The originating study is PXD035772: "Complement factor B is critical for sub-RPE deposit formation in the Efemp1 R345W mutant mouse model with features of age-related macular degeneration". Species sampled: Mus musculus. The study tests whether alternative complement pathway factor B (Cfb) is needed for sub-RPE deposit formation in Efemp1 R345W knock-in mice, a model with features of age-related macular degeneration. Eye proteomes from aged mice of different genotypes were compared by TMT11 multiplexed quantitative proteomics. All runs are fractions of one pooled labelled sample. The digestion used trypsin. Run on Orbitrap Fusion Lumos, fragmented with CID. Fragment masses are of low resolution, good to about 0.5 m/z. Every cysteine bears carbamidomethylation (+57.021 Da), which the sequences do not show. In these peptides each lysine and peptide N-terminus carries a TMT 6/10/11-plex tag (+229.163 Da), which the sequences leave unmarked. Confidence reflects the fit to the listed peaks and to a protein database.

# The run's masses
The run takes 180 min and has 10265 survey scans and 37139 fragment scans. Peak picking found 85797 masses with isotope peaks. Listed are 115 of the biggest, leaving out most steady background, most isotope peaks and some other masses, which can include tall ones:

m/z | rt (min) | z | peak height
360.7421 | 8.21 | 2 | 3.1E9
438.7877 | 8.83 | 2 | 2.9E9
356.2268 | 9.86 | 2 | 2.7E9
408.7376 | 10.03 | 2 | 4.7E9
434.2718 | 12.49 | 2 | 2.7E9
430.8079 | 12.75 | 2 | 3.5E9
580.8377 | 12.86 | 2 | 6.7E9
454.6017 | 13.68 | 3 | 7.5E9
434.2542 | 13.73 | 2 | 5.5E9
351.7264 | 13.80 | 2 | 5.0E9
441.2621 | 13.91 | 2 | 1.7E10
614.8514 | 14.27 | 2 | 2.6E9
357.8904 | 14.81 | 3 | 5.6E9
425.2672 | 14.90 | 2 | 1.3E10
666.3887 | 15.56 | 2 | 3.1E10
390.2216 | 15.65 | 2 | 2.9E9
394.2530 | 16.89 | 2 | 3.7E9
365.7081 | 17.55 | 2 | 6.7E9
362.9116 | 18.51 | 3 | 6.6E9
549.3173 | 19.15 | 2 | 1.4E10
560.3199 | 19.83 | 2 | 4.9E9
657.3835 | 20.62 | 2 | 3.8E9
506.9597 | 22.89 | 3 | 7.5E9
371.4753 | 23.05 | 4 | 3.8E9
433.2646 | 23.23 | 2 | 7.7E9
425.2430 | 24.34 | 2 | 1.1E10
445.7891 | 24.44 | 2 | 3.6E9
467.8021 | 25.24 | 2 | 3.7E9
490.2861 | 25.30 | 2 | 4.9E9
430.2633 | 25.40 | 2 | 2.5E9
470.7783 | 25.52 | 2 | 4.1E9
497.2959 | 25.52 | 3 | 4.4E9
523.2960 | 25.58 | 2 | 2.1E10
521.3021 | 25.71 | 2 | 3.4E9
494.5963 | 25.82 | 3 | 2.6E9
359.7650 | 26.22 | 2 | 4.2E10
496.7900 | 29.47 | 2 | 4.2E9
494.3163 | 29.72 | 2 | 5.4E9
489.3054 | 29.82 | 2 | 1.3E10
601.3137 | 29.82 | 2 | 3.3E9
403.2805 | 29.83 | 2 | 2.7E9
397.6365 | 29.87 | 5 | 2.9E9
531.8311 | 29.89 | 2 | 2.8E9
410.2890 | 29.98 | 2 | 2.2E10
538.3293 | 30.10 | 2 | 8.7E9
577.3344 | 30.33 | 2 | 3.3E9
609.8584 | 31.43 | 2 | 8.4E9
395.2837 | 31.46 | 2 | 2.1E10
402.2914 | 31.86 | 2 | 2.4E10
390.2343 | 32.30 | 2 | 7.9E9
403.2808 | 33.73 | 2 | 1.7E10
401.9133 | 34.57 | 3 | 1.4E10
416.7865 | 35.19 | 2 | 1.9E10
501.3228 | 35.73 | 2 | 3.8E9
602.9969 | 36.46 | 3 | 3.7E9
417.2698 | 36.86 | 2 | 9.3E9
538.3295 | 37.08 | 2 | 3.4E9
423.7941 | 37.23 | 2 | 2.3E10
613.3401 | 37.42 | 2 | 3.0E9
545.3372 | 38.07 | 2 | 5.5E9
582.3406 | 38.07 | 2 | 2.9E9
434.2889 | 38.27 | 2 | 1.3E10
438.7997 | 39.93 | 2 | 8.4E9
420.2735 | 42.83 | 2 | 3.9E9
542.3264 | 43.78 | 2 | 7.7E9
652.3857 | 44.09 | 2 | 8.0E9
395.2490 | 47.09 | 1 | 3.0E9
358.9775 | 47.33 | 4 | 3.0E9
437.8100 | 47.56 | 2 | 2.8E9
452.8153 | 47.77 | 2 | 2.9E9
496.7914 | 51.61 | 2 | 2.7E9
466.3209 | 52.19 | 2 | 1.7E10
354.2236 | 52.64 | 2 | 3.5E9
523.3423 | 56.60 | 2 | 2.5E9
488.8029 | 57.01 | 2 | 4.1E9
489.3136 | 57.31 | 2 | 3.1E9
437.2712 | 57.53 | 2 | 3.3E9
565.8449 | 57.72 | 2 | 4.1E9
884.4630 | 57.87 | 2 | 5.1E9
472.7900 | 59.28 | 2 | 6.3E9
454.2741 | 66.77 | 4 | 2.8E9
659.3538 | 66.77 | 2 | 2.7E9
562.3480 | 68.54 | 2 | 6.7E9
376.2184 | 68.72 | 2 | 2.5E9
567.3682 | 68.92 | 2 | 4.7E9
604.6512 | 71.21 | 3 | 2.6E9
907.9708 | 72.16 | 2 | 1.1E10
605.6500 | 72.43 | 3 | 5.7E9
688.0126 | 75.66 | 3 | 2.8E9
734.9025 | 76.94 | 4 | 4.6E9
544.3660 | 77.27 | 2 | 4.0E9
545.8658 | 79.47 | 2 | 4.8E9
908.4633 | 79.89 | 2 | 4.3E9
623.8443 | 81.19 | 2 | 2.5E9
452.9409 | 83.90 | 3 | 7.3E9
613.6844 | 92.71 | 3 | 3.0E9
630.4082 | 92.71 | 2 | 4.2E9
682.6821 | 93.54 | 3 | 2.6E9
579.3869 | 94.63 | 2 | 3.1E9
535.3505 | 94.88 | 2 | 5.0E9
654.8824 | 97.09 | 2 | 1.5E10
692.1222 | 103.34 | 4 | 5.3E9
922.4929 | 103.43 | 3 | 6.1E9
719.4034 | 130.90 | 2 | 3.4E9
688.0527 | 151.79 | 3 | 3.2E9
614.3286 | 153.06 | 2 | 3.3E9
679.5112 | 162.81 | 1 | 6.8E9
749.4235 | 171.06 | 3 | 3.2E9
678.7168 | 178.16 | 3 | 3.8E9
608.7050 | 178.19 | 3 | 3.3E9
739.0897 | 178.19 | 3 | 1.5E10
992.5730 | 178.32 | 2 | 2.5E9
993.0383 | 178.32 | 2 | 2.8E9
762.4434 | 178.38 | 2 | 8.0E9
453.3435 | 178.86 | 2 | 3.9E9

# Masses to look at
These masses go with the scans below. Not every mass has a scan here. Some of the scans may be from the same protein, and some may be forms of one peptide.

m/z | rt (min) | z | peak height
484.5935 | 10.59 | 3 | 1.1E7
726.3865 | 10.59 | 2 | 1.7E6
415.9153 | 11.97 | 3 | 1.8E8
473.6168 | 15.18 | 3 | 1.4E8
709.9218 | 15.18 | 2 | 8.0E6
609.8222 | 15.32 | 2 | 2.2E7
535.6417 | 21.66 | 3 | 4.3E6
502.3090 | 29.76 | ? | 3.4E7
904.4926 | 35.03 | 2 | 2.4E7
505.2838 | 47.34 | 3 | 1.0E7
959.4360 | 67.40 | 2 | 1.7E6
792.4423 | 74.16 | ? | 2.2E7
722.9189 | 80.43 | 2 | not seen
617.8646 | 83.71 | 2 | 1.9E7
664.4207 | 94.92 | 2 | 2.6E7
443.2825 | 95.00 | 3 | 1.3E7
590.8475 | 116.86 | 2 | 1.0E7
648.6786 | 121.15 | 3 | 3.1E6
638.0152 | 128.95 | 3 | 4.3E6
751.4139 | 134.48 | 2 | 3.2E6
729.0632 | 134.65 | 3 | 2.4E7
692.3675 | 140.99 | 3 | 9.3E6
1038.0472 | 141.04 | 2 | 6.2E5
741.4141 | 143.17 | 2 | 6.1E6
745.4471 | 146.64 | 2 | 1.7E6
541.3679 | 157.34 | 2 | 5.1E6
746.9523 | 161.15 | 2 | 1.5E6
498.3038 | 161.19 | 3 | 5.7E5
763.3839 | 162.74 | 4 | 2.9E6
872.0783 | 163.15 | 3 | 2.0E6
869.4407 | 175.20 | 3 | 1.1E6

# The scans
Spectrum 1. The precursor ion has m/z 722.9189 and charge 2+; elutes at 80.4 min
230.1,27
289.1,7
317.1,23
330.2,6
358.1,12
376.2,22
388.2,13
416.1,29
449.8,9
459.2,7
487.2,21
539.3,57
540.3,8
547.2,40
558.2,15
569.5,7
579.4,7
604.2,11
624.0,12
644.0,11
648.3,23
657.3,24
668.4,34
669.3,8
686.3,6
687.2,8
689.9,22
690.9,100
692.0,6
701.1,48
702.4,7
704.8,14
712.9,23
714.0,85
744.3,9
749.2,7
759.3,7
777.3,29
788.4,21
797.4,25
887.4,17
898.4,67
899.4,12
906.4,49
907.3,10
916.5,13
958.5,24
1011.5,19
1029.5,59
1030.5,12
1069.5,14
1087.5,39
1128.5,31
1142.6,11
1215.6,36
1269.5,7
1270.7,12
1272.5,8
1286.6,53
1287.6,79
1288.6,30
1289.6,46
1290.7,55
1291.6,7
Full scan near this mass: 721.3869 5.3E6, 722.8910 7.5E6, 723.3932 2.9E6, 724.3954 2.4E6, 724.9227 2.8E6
Interpretation: QEAVSATIIQR
Probability: 99%
Protein: Sodium channel protein type 7 subunit alpha (Scn7a, B1AYL1)
Ion assignments: {"y3": 416.1, "y7": 788.4, "y8": 887.4, "y9": 958.5, "y10": 1087.5, "b1": 358.1, "b2": 487.2, "b3": 558.2, "b4": 657.3, "b5": 744.3, "b7": 916.5, "b8": 1029.5, "b9": 1142.6, "b10": 1270.7, "b6-H2O": 797.4, "b7-H2O": 898.4, "b8-H2O": 1011.5, "a1": 330.2, "a2": 459.2, "precursor-H2O++": 714.0, "b7-H2O iso1": 899.4, "b8 iso1": 1030.5}

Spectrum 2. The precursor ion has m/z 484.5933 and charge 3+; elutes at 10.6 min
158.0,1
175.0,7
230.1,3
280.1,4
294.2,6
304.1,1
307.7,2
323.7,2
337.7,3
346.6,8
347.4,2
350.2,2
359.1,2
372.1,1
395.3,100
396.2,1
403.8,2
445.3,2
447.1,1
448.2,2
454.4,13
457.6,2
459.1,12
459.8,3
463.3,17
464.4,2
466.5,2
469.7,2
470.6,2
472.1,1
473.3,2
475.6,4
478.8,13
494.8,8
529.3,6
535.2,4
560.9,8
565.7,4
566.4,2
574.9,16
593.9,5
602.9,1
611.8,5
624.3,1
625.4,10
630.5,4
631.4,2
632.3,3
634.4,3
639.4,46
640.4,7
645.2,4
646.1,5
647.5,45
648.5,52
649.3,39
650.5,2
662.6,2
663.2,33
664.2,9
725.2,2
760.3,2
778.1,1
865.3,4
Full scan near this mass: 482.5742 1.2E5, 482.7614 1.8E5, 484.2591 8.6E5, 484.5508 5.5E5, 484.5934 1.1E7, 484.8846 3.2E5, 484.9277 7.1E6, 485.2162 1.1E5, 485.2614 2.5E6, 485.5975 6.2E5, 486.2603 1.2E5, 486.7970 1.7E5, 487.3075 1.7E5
Interpretation: KSDQACER
Probability: 99%
Protein: Presequence protease, mitochondrial (Pitrm1, Q8K411)
Ion assignments: {"y1": 175.0, "y4": 535.2, "y5": 663.2, "y7": 865.3, "b1++": 294.2, "b2++": 337.7, "b3++": 395.3, "b4++": 459.1, "b5++": 494.8, "b6++": 574.9, "b7++": 639.4, "precursor-H2O+++": 478.8, "y5 iso1": 664.2}

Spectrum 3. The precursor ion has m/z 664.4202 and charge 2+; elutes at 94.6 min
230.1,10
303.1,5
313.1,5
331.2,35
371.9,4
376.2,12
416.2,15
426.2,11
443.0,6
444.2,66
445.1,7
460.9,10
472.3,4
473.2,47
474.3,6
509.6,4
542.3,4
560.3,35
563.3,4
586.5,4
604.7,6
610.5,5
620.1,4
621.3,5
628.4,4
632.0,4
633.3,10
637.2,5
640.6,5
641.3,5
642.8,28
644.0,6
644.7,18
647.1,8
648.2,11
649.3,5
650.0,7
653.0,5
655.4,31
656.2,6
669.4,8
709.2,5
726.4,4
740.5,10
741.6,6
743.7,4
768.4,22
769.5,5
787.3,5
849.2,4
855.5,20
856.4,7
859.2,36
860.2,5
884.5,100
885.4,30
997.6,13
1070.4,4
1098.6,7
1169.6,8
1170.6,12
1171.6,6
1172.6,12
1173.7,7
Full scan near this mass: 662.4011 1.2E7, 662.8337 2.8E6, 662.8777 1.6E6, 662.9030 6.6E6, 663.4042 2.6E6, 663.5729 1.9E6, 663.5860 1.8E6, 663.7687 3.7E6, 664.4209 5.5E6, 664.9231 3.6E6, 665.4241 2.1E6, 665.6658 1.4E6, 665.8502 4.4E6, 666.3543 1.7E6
Interpretation: TLPQVSPK
Probability: 99%
Protein: Synaptopodin 2-like protein (Synpo2l, Q8BWB1)
Ion assignments: {"y1": 376.2, "y2": 473.2, "y3": 560.3, "y5": 787.3, "y6": 884.5, "y7": 997.6, "b1": 331.2, "b2": 444.2, "b4": 669.4, "b5": 768.4, "b6": 855.5, "y3-H2O": 542.3, "b2-H2O": 426.2, "a1": 303.1, "a2": 416.2, "precursor-H2O++": 655.4, "b2 iso1": 445.1, "y2 iso1": 474.3, "b6 iso1": 856.4, "y6 iso1": 885.4}

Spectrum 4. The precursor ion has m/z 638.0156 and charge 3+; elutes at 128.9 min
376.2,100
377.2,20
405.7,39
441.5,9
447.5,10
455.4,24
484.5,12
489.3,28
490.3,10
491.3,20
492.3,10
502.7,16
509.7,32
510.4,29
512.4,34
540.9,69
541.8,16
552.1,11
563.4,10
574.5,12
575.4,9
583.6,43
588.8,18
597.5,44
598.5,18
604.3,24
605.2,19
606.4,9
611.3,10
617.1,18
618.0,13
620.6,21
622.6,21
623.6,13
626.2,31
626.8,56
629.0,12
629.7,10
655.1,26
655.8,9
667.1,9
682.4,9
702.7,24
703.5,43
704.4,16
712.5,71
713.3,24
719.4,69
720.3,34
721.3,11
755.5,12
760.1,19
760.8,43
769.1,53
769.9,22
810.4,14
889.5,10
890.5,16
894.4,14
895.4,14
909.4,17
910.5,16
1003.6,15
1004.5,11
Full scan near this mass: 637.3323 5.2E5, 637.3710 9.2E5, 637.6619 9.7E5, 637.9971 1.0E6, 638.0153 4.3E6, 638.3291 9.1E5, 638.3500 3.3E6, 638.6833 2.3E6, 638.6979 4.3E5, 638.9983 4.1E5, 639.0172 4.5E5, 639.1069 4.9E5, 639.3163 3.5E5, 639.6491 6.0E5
Interpretation: HEWQVNGLDDIK
Probability: 99%
Protein: Cofilin-2 (Cfl2, P45591)
Ion assignments: {"y1": 376.2, "y2": 489.3, "y3": 604.3, "y4": 719.4, "y6": 889.5, "y7": 1003.6, "y8++": 552.1, "b3": 682.4, "b4": 810.4, "b4++": 405.7, "b5": 909.4, "b5++": 455.4, "b6++": 512.4, "b7++": 540.9, "b8++": 597.5, "b9++": 655.1, "b10++": 712.5, "b11++": 769.1, "y1 iso1": 377.2, "y2 iso1": 490.3, "y4 iso1": 720.3, "y7 iso1": 1004.5}

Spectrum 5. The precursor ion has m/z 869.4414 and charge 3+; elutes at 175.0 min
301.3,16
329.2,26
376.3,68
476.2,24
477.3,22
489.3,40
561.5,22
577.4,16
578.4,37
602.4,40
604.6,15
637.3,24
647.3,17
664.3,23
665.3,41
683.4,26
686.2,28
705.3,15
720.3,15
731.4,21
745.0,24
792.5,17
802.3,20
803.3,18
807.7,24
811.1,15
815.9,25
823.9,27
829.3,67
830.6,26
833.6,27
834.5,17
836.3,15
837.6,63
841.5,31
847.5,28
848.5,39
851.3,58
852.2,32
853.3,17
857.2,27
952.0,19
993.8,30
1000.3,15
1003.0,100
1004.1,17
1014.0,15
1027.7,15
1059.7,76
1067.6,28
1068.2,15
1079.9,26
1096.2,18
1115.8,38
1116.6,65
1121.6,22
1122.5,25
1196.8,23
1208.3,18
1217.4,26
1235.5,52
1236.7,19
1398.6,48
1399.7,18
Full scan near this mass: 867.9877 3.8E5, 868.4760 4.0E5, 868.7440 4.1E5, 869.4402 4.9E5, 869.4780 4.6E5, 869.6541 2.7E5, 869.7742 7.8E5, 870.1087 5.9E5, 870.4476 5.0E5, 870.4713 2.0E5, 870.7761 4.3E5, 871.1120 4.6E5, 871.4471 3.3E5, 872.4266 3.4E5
Interpretation: FDNVSSNEIYSM(ox)DQELLK
Probability: 99%
Protein: La-related protein 1 (Larp1, Q6ZQ58)
Ion assignments: {"y1": 376.3, "y2": 489.3, "y3": 602.4, "y4": 731.4, "y7": 1121.6, "y7++": 561.5, "y9++": 686.2, "y11++": 807.7, "y14++": 952.0, "b4": 705.3, "b5": 792.5, "b8": 1122.5, "b9": 1235.5, "b10": 1398.6, "b15++": 1003.0, "b16++": 1059.7, "y5-H2O": 841.5, "a3": 578.4, "y17++ or b17++": 1115.8, "b9 iso1": 1236.7, "b10 iso1": 1399.7}

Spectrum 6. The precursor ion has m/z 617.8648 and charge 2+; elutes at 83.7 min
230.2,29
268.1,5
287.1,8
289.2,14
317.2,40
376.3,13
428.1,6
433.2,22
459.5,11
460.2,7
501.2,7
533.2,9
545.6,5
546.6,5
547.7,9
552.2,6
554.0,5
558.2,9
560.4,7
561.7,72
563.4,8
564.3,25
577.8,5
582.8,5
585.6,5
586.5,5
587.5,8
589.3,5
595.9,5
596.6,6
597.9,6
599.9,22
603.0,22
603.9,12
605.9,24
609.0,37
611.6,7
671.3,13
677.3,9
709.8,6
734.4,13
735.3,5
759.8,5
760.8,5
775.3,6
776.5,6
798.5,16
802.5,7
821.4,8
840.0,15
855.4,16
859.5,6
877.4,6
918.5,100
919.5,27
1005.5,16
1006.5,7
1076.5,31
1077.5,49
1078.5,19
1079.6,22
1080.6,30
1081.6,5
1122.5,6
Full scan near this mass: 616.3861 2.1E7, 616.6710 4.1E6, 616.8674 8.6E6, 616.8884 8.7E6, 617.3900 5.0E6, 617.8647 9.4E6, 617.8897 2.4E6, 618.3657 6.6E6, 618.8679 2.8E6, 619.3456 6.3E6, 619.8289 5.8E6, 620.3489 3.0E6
Interpretation: SPSGLMGK
Probability: 99%
Protein: Microtubule-associated protein (Map4, A0A0G2JFH2)
Ion assignments: {"y1": 376.3, "y2": 433.2, "y3": 564.3, "y4": 677.3, "y5": 734.4, "y6": 821.4, "y7": 918.5, "b1": 317.2, "b3": 501.2, "b4": 558.2, "b5": 671.3, "b6": 802.5, "b7": 859.5, "a1": 289.2, "precursor-H2O++": 609.0, "y5 iso1": 735.3, "y7 iso1": 919.5}

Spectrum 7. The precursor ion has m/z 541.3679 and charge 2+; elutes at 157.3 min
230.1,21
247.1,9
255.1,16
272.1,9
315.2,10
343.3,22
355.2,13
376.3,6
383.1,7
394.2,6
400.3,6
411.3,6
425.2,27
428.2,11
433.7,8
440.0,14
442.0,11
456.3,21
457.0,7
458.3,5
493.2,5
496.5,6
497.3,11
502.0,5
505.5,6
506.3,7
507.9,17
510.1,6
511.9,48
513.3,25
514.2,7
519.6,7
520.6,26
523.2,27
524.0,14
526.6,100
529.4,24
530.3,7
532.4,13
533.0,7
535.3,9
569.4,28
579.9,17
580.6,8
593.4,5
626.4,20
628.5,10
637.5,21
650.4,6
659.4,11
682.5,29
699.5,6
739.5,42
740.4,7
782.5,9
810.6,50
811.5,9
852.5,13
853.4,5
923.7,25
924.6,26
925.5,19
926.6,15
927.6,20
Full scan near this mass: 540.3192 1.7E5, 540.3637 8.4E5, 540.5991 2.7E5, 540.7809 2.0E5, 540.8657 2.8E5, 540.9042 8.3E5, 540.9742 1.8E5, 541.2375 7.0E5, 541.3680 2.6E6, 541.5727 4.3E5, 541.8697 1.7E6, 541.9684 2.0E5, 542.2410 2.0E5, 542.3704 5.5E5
Interpretation: ILLLQPR
Probability: 75%
Alternatives: LLLLQPR (10%); ILLIQPR (10%)
Mass alone cannot separate the I and L versions.
Protein: Methylcrotonoyl-CoA carboxylase subunit alpha, mitochondrial (Mccc1, Q99MR8) (or a close relative)
Ion assignments for the leading candidate: {"y2": 272.1, "y3": 400.3, "y4": 513.3, "y5": 626.4, "y6": 739.5, "b1": 343.3, "b2": 456.3, "b3": 569.4, "b4": 682.5, "b5": 810.6, "y2-NH3": 255.1, "y3-NH3": 383.1, "a1": 315.2, "a5": 782.5, "precursor-H2O++": 532.4, "y4 iso1": 514.2, "y6 iso1": 740.4, "b5 iso1": 811.5}

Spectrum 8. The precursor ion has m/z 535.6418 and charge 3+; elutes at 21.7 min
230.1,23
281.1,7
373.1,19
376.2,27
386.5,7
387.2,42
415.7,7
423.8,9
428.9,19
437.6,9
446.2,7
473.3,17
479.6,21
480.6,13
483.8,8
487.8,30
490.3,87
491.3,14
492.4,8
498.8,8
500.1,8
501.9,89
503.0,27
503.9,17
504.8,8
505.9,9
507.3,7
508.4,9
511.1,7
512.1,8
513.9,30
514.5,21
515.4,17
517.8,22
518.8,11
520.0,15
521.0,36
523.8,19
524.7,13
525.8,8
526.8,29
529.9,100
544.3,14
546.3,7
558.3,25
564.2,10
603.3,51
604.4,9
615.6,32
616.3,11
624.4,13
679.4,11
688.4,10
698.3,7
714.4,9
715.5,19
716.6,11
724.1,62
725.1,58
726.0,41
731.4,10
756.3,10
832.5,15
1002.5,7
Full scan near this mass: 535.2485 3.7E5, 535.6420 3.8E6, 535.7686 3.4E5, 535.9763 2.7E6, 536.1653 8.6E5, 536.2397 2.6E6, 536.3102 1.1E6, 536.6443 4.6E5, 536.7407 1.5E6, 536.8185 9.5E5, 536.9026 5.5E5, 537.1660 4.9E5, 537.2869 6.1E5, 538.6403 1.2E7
Interpretation: RNGSETQLNK
Probability: 99%
Protein: MAP kinase-activating death domain protein (Madd, Q80U28)
Ion assignments: {"y1": 376.2, "y2": 490.3, "y3": 603.3, "y4": 731.4, "y5": 832.5, "b2": 500.1, "b5++": 387.2, "b6++": 437.6, "b7": 1002.5, "b7++": 501.9, "b8++": 558.3, "b9++": 615.6, "y4-NH3": 714.4, "precursor-H2O+++": 529.9, "y2 iso1": 491.3, "y3 iso1": 604.4}

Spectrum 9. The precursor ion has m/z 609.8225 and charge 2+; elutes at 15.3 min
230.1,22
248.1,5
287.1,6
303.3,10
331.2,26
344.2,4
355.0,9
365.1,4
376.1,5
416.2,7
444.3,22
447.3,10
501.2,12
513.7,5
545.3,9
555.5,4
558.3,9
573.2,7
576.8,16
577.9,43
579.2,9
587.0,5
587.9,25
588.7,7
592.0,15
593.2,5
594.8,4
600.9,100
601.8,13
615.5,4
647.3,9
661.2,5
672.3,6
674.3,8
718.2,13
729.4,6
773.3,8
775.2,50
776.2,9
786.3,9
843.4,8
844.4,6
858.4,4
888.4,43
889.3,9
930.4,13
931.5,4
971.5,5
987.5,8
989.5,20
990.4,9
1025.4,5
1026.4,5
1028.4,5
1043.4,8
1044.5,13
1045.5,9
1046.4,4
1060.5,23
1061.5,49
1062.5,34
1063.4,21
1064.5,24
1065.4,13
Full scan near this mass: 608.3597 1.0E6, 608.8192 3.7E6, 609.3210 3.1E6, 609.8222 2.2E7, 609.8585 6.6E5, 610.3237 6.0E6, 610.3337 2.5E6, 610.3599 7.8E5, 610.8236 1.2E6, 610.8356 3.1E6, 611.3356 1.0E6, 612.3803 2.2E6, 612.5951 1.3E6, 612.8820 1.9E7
Interpretation: TLGGGGGGGSGGR
Probability: 99%
Protein: SRC kinase signaling inhibitor 1 (Srcin1, Q9QWI6)
Ion assignments: {"y4": 376.1, "y9": 661.2, "y10": 718.2, "y11": 775.2, "y12": 888.4, "b1": 331.2, "b2": 444.3, "b3": 501.2, "b4": 558.3, "b6": 672.3, "b7": 729.4, "b8": 786.3, "b9": 843.4, "b10": 930.4, "b11": 987.5, "b12": 1044.5, "b12-H2O": 1026.4, "a1": 303.3, "precursor-H2O++": 600.9, "y11 iso1": 776.2, "y12 iso1": 889.3, "b10 iso1": 931.5, "b12 iso1": 1045.5}

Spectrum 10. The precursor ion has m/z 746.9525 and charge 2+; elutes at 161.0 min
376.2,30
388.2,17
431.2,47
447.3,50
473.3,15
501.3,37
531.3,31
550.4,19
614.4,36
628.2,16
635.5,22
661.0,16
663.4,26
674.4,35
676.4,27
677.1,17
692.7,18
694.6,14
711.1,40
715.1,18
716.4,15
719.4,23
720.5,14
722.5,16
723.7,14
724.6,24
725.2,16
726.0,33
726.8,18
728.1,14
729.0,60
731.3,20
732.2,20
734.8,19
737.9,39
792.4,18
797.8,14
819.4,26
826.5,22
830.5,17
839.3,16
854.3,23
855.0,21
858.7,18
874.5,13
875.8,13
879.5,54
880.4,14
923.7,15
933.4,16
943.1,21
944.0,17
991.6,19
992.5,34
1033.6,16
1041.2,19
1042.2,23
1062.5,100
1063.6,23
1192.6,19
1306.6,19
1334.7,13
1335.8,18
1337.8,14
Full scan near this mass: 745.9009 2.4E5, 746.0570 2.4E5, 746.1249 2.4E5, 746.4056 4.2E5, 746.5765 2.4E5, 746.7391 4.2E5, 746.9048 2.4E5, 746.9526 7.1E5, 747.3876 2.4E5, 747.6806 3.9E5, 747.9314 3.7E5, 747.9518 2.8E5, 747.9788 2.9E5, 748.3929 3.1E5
Interpretation: ASIISELSSK
Probability: 99%
Protein: SH3 and multiple ankyrin repeat domains protein 1 (Shank1, D3YZU1)
Ion assignments: {"y1": 376.2, "y3": 550.4, "y4": 663.4, "y5": 792.4, "y6": 879.5, "y7": 992.5, "y9": 1192.6, "b2": 388.2, "b3": 501.3, "b4": 614.4, "b6": 830.5, "a3": 473.3, "precursor-H2O++": 737.9, "y6 iso1": 880.4}

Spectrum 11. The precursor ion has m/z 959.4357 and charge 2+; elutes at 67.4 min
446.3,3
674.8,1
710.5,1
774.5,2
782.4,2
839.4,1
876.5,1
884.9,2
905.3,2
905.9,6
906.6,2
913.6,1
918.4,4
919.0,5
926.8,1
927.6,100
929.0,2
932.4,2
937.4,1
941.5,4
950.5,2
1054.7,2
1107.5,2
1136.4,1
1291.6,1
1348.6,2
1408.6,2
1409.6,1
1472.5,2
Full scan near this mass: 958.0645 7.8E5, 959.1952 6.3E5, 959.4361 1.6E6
Interpretation: TDTCM(ox)STNGLLCSGR
Probability: 60%
Protein: Integrin beta-3 (Itgb3, O54890), if the peptide is right
Ion assignments: {"y13": 1472.5, "b2": 446.3, "b6": 941.5, "precursor-H2O++": 950.5}

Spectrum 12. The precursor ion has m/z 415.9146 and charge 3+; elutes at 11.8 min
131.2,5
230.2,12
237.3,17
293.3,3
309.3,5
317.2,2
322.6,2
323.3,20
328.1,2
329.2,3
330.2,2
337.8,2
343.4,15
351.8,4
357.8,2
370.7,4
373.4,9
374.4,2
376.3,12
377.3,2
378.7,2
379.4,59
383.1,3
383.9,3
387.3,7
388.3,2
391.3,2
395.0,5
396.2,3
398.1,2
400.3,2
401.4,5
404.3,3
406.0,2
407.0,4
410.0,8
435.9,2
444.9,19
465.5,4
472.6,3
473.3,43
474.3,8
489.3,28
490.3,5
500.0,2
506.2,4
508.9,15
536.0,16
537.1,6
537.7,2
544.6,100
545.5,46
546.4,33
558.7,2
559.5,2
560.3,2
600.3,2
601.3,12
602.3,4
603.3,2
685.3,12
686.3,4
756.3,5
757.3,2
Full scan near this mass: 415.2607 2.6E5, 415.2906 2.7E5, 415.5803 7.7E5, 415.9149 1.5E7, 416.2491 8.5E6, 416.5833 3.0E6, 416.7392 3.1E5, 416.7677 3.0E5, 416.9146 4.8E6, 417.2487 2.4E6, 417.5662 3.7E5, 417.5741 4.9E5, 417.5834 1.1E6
Interpretation: M(ox)PPGEIK
Probability: 80%
Alternatives: RSADNPK (15%)
More than one peptide fits the precursor and some of the fragments.
Ion assignments for the leading candidate: {"y1": 376.3, "y2": 489.3, "b5++": 379.4, "y3-NH3": 601.3, "precursor-H2O+++": 410.0, "y2 iso1": 490.3, "y3-NH3 iso1": 602.3}

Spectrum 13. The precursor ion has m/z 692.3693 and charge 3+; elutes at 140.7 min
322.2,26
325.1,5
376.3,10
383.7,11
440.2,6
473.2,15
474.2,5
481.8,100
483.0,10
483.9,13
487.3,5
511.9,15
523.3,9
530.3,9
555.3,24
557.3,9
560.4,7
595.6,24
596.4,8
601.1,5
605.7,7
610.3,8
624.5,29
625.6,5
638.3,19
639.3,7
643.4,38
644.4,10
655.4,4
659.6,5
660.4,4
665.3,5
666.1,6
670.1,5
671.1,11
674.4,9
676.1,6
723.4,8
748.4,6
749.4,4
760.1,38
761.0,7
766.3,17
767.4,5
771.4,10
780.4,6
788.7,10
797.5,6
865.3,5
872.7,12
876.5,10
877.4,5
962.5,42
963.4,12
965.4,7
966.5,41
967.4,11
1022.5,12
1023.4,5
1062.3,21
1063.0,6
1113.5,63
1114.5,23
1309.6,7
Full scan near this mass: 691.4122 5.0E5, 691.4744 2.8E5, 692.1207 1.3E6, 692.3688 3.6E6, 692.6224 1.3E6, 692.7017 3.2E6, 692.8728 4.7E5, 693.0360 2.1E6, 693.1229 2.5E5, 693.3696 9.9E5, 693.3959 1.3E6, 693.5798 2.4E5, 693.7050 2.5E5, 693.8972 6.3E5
Interpretation: PGPELGGEFPVQDM(ox)K
Probability: 99%
Protein: MAP kinase-activating death domain protein (Madd, Q80U28)
Ion assignments: {"y1": 376.3, "y2": 523.3, "y3": 638.3, "y4": 766.3, "y4++": 383.7, "y5": 865.3, "y6": 962.5, "y6++": 481.8, "y7++": 555.3, "b4": 610.3, "b5": 723.4, "b6": 780.4, "b8": 966.5, "b8++": 483.9, "b9": 1113.5, "b9++": 557.3, "b10++": 605.7, "b11": 1309.6, "b11++": 655.4, "y4-H2O": 748.4, "y4 iso1": 767.4, "y6 iso1": 963.4, "b8 iso1": 967.4, "b9 iso1": 1114.5}

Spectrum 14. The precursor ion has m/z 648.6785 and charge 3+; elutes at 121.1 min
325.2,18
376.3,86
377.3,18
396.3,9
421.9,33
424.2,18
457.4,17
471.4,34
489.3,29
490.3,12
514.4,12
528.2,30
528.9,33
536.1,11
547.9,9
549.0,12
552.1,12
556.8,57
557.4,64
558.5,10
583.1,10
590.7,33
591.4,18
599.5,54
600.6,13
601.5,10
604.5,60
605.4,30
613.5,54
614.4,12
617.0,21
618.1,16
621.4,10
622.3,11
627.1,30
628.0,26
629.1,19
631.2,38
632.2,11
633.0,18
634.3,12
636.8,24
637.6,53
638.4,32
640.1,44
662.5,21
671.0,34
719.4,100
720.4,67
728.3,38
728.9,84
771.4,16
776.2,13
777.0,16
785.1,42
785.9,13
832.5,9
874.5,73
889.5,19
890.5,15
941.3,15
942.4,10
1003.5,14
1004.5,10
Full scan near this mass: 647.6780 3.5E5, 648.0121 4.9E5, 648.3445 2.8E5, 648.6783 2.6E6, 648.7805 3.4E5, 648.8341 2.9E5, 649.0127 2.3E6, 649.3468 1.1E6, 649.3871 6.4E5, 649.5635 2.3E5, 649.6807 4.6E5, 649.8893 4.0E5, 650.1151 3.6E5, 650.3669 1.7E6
Against scan 4, this peptide measures about 31.99 Da heavier. Recurring here: that scan's y1, y2, y3, y4, y6, y7 and y8++. Moved by the same mass, divided by the ion's charge: scan 4's b4++ to 421.9, b5 to 941.3, b6++ to 528.2, b7++ to 556.8, b8++ to 613.5.
Interpretation: HEW(diox)QVNGLDDIK
Probability: 85%
Protein: Cofilin-2 (Cfl2, P45591)
Ion assignments: {"y1": 376.3, "y2": 489.3, "y3": 604.5, "y4": 719.4, "y5": 832.5, "y6": 889.5, "y7": 1003.5, "y8++": 552.1, "b4++": 421.9, "b5": 941.3, "b6++": 528.2, "b7++": 556.8, "b8++": 613.5, "b9++": 671.0, "b10++": 728.3, "b11++": 785.1, "b5++ or y2-H2O": 471.4, "y1 iso1": 377.3, "y2 iso1": 490.3, "y3 iso1": 605.4, "b5 iso1": 942.4, "y7 iso1": 1004.5}

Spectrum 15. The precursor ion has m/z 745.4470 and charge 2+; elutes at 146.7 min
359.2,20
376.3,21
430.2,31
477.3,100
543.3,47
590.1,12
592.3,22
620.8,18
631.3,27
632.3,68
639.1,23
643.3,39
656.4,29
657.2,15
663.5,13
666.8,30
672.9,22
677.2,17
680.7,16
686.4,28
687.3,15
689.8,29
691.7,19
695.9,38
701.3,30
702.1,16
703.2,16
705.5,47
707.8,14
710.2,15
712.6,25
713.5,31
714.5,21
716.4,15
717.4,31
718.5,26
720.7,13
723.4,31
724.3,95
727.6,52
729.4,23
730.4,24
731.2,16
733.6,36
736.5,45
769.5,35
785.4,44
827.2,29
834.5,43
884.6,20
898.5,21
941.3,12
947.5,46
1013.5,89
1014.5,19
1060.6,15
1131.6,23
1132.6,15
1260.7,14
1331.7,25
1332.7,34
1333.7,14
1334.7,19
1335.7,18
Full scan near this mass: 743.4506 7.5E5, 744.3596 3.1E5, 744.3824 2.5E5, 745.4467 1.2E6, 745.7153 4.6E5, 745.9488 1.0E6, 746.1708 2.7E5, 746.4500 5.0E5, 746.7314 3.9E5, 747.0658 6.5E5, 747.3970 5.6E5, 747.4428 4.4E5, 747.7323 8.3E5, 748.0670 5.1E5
Interpretation: EAILELDTK
Probability: 99%
Protein: Tetratricopeptide repeat protein 21B (Ttc21b, Q0HA38)
Ion assignments: {"y1": 376.3, "y2": 477.3, "y3": 592.3, "y4": 705.5, "y5": 834.5, "y6": 947.5, "y7": 1060.6, "y8": 1131.6, "b1": 359.2, "b2": 430.2, "b3": 543.3, "b4": 656.4, "b5": 785.4, "b6": 898.5, "b7": 1013.5, "precursor-H2O++": 736.5, "b4 iso1": 657.2, "b7 iso1": 1014.5, "y8 iso1": 1132.6}

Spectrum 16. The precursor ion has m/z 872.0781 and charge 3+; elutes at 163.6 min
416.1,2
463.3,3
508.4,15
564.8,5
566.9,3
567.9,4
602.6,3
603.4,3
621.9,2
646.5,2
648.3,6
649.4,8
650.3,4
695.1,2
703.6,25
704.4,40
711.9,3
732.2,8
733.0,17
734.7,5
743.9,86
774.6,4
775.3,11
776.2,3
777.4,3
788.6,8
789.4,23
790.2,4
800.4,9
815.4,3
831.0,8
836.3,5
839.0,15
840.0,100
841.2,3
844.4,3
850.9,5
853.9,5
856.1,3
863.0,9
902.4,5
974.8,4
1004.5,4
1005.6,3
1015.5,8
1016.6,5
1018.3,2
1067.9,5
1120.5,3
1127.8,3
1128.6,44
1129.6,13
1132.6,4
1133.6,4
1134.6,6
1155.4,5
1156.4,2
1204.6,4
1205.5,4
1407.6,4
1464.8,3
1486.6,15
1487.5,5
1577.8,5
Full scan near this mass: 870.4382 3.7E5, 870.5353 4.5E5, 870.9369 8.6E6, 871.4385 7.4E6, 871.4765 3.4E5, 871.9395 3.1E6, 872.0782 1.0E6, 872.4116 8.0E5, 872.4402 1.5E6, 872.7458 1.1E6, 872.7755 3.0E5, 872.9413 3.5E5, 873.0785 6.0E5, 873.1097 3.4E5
Interpretation: LQTTDNLLPM(ox)SPEEFDEM(ox)SR
Probability: 90%
Protein: Signal transducer and activator of transcription 1 (Stat1, P42225)
Ion assignments: {"y9": 1155.4, "y10++": 621.9, "y12": 1486.6, "y12++": 743.9, "b6": 902.4, "b7": 1015.5, "b7++": 508.4, "b8": 1128.6, "y6 or y13++": 800.4, "b7 iso1": 1016.6, "b8 iso1": 1129.6, "y9 iso1": 1156.4, "y12 iso1": 1487.5}

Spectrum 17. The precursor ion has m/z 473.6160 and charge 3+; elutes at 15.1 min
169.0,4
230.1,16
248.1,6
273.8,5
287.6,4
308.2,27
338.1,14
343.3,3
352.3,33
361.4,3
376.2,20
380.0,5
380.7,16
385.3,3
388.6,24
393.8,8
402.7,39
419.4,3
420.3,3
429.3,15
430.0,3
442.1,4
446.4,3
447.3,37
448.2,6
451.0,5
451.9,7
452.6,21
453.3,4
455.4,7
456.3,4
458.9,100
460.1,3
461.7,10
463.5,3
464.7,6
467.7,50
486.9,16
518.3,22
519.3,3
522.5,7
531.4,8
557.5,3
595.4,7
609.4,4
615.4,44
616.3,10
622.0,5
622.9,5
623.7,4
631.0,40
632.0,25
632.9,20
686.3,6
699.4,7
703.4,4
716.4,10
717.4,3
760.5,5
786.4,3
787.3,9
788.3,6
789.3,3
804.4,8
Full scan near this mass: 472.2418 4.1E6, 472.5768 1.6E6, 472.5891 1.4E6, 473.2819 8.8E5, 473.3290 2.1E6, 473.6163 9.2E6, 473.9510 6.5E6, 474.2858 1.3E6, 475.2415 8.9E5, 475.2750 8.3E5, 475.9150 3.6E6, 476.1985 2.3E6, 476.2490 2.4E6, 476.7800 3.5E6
Interpretation: RTSETPAAK
Probability: 99%
Protein: General transcription factor IIF subunit 1 (Gtf2f1, Q3THK3)
Ion assignments: {"y1": 376.2, "y2": 447.3, "y3": 518.3, "y4": 615.4, "y4++": 308.2, "y5": 716.4, "b4": 703.4, "b4++": 352.3, "b5": 804.4, "b5++": 402.7, "b7++": 486.9, "y2-H2O": 429.3, "b5-NH3": 787.3, "b5-H2O++": 393.8, "precursor-H2O+++": 467.7, "y2 iso1": 448.2, "y3 iso1": 519.3, "y4 iso1": 616.3, "y5 iso1": 717.4}

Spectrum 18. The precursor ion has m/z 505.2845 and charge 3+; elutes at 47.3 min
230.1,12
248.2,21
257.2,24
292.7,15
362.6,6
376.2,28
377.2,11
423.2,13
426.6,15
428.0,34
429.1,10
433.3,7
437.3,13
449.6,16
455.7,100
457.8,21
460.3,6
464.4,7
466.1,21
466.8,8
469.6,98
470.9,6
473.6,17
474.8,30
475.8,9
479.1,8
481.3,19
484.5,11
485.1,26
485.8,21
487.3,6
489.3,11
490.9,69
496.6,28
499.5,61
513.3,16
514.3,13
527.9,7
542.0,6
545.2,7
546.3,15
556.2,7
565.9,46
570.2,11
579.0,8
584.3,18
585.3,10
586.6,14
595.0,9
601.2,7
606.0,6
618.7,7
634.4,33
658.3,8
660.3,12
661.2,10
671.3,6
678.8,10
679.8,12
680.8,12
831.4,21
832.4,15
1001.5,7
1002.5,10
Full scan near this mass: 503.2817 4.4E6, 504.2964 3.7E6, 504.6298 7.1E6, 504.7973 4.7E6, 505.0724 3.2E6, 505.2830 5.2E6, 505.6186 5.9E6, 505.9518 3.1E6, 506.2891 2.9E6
Interpretation: LSDDGNVAHK
Probability: 99%
Protein: Microtubule-associated protein (Map4, A0A0G2JFH2)
Ion assignments: {"y1": 376.2, "y2": 513.3, "y2++": 257.2, "y3": 584.3, "y3++": 292.7, "y6++": 428.0, "y7++": 485.1, "y9++": 586.6, "b3": 545.2, "b4": 660.3, "b6": 831.4, "b7++": 466.1, "b8": 1001.5, "b9++": 570.2, "precursor-H2O+++": 499.5}

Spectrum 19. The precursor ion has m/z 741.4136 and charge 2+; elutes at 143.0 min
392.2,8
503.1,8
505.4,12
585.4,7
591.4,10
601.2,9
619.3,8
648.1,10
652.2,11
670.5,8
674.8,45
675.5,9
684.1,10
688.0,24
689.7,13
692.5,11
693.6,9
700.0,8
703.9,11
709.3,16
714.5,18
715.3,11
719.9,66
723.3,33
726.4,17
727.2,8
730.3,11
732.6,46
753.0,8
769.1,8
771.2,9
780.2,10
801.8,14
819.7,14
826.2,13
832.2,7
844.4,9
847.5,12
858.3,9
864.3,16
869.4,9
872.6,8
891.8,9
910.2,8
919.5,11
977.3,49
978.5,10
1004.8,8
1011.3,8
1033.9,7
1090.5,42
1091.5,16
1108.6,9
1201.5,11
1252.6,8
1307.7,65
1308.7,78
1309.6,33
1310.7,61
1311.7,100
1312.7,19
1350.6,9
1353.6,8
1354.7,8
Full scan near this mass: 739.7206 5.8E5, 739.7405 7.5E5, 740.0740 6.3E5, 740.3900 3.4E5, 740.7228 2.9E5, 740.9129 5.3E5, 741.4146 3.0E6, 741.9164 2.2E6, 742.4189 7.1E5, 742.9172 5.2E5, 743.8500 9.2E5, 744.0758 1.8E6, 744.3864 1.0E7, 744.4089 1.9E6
Interpretation: unidentified

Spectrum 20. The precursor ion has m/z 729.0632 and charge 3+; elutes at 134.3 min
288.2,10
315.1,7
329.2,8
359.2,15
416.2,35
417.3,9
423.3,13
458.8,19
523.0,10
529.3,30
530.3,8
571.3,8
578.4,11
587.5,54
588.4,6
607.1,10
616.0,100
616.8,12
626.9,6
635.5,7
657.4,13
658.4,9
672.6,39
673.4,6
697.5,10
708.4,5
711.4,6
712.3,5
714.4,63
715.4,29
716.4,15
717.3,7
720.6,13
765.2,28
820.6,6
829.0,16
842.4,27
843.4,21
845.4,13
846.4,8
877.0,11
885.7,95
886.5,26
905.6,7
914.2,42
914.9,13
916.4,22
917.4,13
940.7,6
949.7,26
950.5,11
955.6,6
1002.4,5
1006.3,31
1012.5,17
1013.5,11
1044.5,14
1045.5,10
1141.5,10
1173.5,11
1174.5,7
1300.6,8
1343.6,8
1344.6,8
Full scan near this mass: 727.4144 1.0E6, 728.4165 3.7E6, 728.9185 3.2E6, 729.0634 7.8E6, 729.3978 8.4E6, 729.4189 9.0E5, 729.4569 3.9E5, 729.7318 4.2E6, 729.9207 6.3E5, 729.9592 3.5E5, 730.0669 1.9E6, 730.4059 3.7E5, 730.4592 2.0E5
Interpretation: VTGTQEAQEGLQGQLGALR
Probability: 99%
Protein: Myocilin (Myoc, O70624)
Ion assignments: {"y2": 288.2, "y3": 359.2, "y4": 416.2, "y5": 529.3, "y6": 657.4, "y7": 714.4, "y8": 842.4, "y9": 955.6, "y10": 1012.5, "y11": 1141.5, "y11++": 571.3, "y12++": 635.5, "b1": 329.2, "b6": 845.4, "b6++": 423.3, "b7": 916.4, "b8": 1044.5, "b8++": 523.0, "b9": 1173.5, "b9++": 587.5, "b10++": 616.0, "b11": 1343.6, "b11++": 672.6, "b13++": 765.2, "b14++": 829.0, "b15++": 885.7, "b16++": 914.2, "b17++": 949.7, "b18++": 1006.3, "b9-H2O++": 578.4, "b17-H2O++": 940.7, "y4 iso1": 417.3, "y5 iso1": 530.3, "y7 iso1": 715.4, "b6 iso1": 846.4, "b7 iso1": 917.4, "y10 iso1": 1013.5, "b8 iso1": 1045.5, "b9 iso1": 1174.5, "b11 iso1": 1344.6}

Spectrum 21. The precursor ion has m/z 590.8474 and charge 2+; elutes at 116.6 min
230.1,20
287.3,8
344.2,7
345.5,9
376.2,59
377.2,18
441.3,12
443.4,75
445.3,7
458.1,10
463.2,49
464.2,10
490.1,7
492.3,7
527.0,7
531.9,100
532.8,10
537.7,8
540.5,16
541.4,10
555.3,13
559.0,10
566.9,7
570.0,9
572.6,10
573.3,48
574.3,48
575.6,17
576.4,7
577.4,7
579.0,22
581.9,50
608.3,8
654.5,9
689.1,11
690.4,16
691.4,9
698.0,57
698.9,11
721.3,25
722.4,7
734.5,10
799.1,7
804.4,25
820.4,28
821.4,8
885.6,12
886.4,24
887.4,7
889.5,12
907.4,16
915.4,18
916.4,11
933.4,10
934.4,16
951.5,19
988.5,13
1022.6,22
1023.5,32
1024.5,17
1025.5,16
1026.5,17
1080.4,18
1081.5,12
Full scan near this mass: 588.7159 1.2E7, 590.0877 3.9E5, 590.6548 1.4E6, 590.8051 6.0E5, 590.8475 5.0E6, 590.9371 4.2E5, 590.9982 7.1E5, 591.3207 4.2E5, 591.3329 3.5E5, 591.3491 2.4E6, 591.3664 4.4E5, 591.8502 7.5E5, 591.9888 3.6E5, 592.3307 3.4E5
Interpretation: FGSSLVSVR
Probability: 98%
Protein: Phosphatidylinositol-glycan-specific phospholipase D (Gpld1, O70362)
Ion assignments: {"y5": 573.3, "y5++": 287.3, "y8": 804.4, "b1": 377.2, "b4": 608.3, "b5": 721.3, "b6": 820.4, "b7": 907.4, "y3-NH3": 344.2, "y5-H2O": 555.3, "b7-H2O": 889.5, "b8-H2O": 988.5, "precursor-H2O++": 581.9, "b5 iso1": 722.4, "b6 iso1": 821.4}

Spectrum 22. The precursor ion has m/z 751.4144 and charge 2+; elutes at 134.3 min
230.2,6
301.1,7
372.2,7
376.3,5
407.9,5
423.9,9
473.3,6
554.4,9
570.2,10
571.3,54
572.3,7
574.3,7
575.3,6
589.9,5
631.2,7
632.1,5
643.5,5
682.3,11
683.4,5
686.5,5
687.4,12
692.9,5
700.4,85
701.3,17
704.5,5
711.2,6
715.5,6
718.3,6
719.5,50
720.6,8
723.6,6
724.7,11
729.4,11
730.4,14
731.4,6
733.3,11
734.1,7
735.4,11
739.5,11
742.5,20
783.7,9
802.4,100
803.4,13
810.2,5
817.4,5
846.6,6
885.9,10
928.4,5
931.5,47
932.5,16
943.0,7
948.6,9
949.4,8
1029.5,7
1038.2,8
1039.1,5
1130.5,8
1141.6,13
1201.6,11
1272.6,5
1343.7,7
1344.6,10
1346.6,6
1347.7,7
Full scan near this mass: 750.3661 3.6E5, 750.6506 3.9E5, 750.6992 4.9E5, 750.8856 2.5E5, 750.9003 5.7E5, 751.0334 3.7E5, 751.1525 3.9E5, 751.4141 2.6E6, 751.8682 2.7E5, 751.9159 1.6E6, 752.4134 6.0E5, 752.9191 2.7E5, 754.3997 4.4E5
Interpretation: AATTLDEPIWR
Probability: 99%
Protein: Synaptopodin 2-like protein (Synpo2l, Q8BWB1)
Ion assignments: {"y4": 571.3, "y5": 700.4, "y7": 928.4, "y8": 1029.5, "y9": 1130.5, "y10": 1201.6, "b1": 301.1, "b2": 372.2, "b3": 473.3, "b4": 574.3, "b5": 687.4, "b6": 802.4, "b7": 931.5, "b9": 1141.6, "y4-NH3": 554.4, "y5-H2O": 682.3, "precursor-H2O++": 742.5, "y4 iso1": 572.3, "y5 iso1": 701.3, "b6 iso1": 803.4, "b7 iso1": 932.5}

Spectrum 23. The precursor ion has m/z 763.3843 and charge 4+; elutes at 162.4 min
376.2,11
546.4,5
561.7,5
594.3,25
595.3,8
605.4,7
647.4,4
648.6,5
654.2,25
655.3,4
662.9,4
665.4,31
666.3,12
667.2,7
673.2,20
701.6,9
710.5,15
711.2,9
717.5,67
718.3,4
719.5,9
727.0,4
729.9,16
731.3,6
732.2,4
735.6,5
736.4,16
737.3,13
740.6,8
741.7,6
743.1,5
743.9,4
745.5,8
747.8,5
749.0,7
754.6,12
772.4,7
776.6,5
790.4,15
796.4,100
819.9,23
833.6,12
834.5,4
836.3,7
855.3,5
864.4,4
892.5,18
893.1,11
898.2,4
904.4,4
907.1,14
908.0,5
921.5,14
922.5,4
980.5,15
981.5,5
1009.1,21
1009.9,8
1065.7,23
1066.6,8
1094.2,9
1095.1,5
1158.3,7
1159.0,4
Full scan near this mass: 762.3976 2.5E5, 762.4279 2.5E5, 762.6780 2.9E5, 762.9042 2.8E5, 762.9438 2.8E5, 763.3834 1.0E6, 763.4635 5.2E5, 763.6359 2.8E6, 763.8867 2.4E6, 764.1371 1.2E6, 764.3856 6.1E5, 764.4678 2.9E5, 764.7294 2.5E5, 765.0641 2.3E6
Interpretation: HQHVFDETTLNNFM(ox)GLGQAAW(diox)K
Probability: 90%
Protein: Fumarylacetoacetase (Fah, P35505)
Ion assignments: {"y1": 376.2, "y2": 594.3, "y3": 665.4, "y4": 736.4, "y5": 864.4, "y6": 921.5, "b4": 731.3, "b7++": 561.7, "b10++": 719.5, "b11++": 776.6, "b12++": 833.6, "b13++": 907.1, "b14++": 980.5, "b15++": 1009.1, "b15+++": 673.2, "b16++": 1065.7, "b17++": 1094.2, "b17+++": 729.9, "b18++": 1158.3, "b19+++": 796.4, "b20+++": 819.9, "b21+++": 892.5, "y6-NH3": 904.4, "y2 iso1": 595.3, "y3 iso1": 666.3, "y6 iso1": 922.5}

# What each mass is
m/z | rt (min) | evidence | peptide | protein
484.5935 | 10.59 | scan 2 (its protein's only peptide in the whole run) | KSDQACER | Pitrm1 (rests on one peptide)
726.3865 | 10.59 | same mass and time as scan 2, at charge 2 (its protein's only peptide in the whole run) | KSDQACER | Pitrm1 (rests on one peptide)
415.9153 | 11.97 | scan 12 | M(ox)PPGEIK (uncertain) | -
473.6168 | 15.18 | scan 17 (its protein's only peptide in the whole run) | RTSETPAAK | Gtf2f1 (rests on one peptide)
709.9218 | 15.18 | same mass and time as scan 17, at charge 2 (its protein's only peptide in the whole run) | RTSETPAAK | Gtf2f1 (rests on one peptide)
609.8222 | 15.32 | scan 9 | TLGGGGGGGSGGR | Srcin1
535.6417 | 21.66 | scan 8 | RNGSETQLNK | Madd
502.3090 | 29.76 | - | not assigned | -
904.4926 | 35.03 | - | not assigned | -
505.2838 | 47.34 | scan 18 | LSDDGNVAHK | Map4
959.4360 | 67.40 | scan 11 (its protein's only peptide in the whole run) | TDTCM(ox)STNGLLCSGR (uncertain) | Itgb3, if the peptide is right (rests on one peptide)
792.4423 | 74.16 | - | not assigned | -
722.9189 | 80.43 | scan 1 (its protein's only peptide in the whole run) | QEAVSATIIQR | Scn7a (rests on one peptide)
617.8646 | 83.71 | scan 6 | SPSGLMGK | Map4
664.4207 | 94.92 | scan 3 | TLPQVSPK | Synpo2l
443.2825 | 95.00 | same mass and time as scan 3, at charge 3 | TLPQVSPK | Synpo2l
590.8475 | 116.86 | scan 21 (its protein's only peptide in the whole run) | FGSSLVSVR | Gpld1 (rests on one peptide)
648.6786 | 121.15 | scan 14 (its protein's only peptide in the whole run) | HEW(diox)QVNGLDDIK | Cfl2 (rests on one peptide)
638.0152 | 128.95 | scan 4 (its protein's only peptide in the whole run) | HEWQVNGLDDIK | Cfl2 (rests on one peptide)
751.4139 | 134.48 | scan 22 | AATTLDEPIWR | Synpo2l
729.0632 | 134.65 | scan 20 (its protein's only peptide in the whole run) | VTGTQEAQEGLQGQLGALR | Myoc (rests on one peptide)
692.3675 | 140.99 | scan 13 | PGPELGGEFPVQDM(ox)K | Madd
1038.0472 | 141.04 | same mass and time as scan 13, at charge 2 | PGPELGGEFPVQDM(ox)K | Madd
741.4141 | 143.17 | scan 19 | not assigned | -
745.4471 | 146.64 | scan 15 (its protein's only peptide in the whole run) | EAILELDTK | Ttc21b (rests on one peptide)
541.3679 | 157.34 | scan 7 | ILLLQPR (I or L uncertain) | Mccc1 (or a close relative)
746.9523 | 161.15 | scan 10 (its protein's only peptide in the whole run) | ASIISELSSK | Shank1 (rests on one peptide)
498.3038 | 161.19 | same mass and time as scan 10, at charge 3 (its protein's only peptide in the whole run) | ASIISELSSK | Shank1 (rests on one peptide)
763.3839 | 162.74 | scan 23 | HQHVFDETTLNNFM(ox)GLGQAAW(diox)K | Fah
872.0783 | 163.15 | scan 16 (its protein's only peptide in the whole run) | LQTTDNLLPM(ox)SPEEFDEM(ox)SR | Stat1 (rests on one peptide)
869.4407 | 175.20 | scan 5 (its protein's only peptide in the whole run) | FDNVSSNEIYSM(ox)DQELLK | Larp1 (rests on one peptide)

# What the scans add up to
- Scans 3 and 22: 2 peptides of Synaptopodin 2-like protein (Synpo2l, Q8BWB1). These scans cover residues 694-701 and 910-920 of its 975 residues.
- Scans 6 and 18: 2 peptides of Microtubule-associated protein (Map4, A0A0G2JFH2). These scans cover residues 577-586 and 740-747 of its 1441 residues.
- Scans 8 and 13: 2 peptides of MAP kinase-activating death domain protein (Madd, Q80U28). These scans cover residues 1496-1505 and 1534-1548 of its 1577 residues.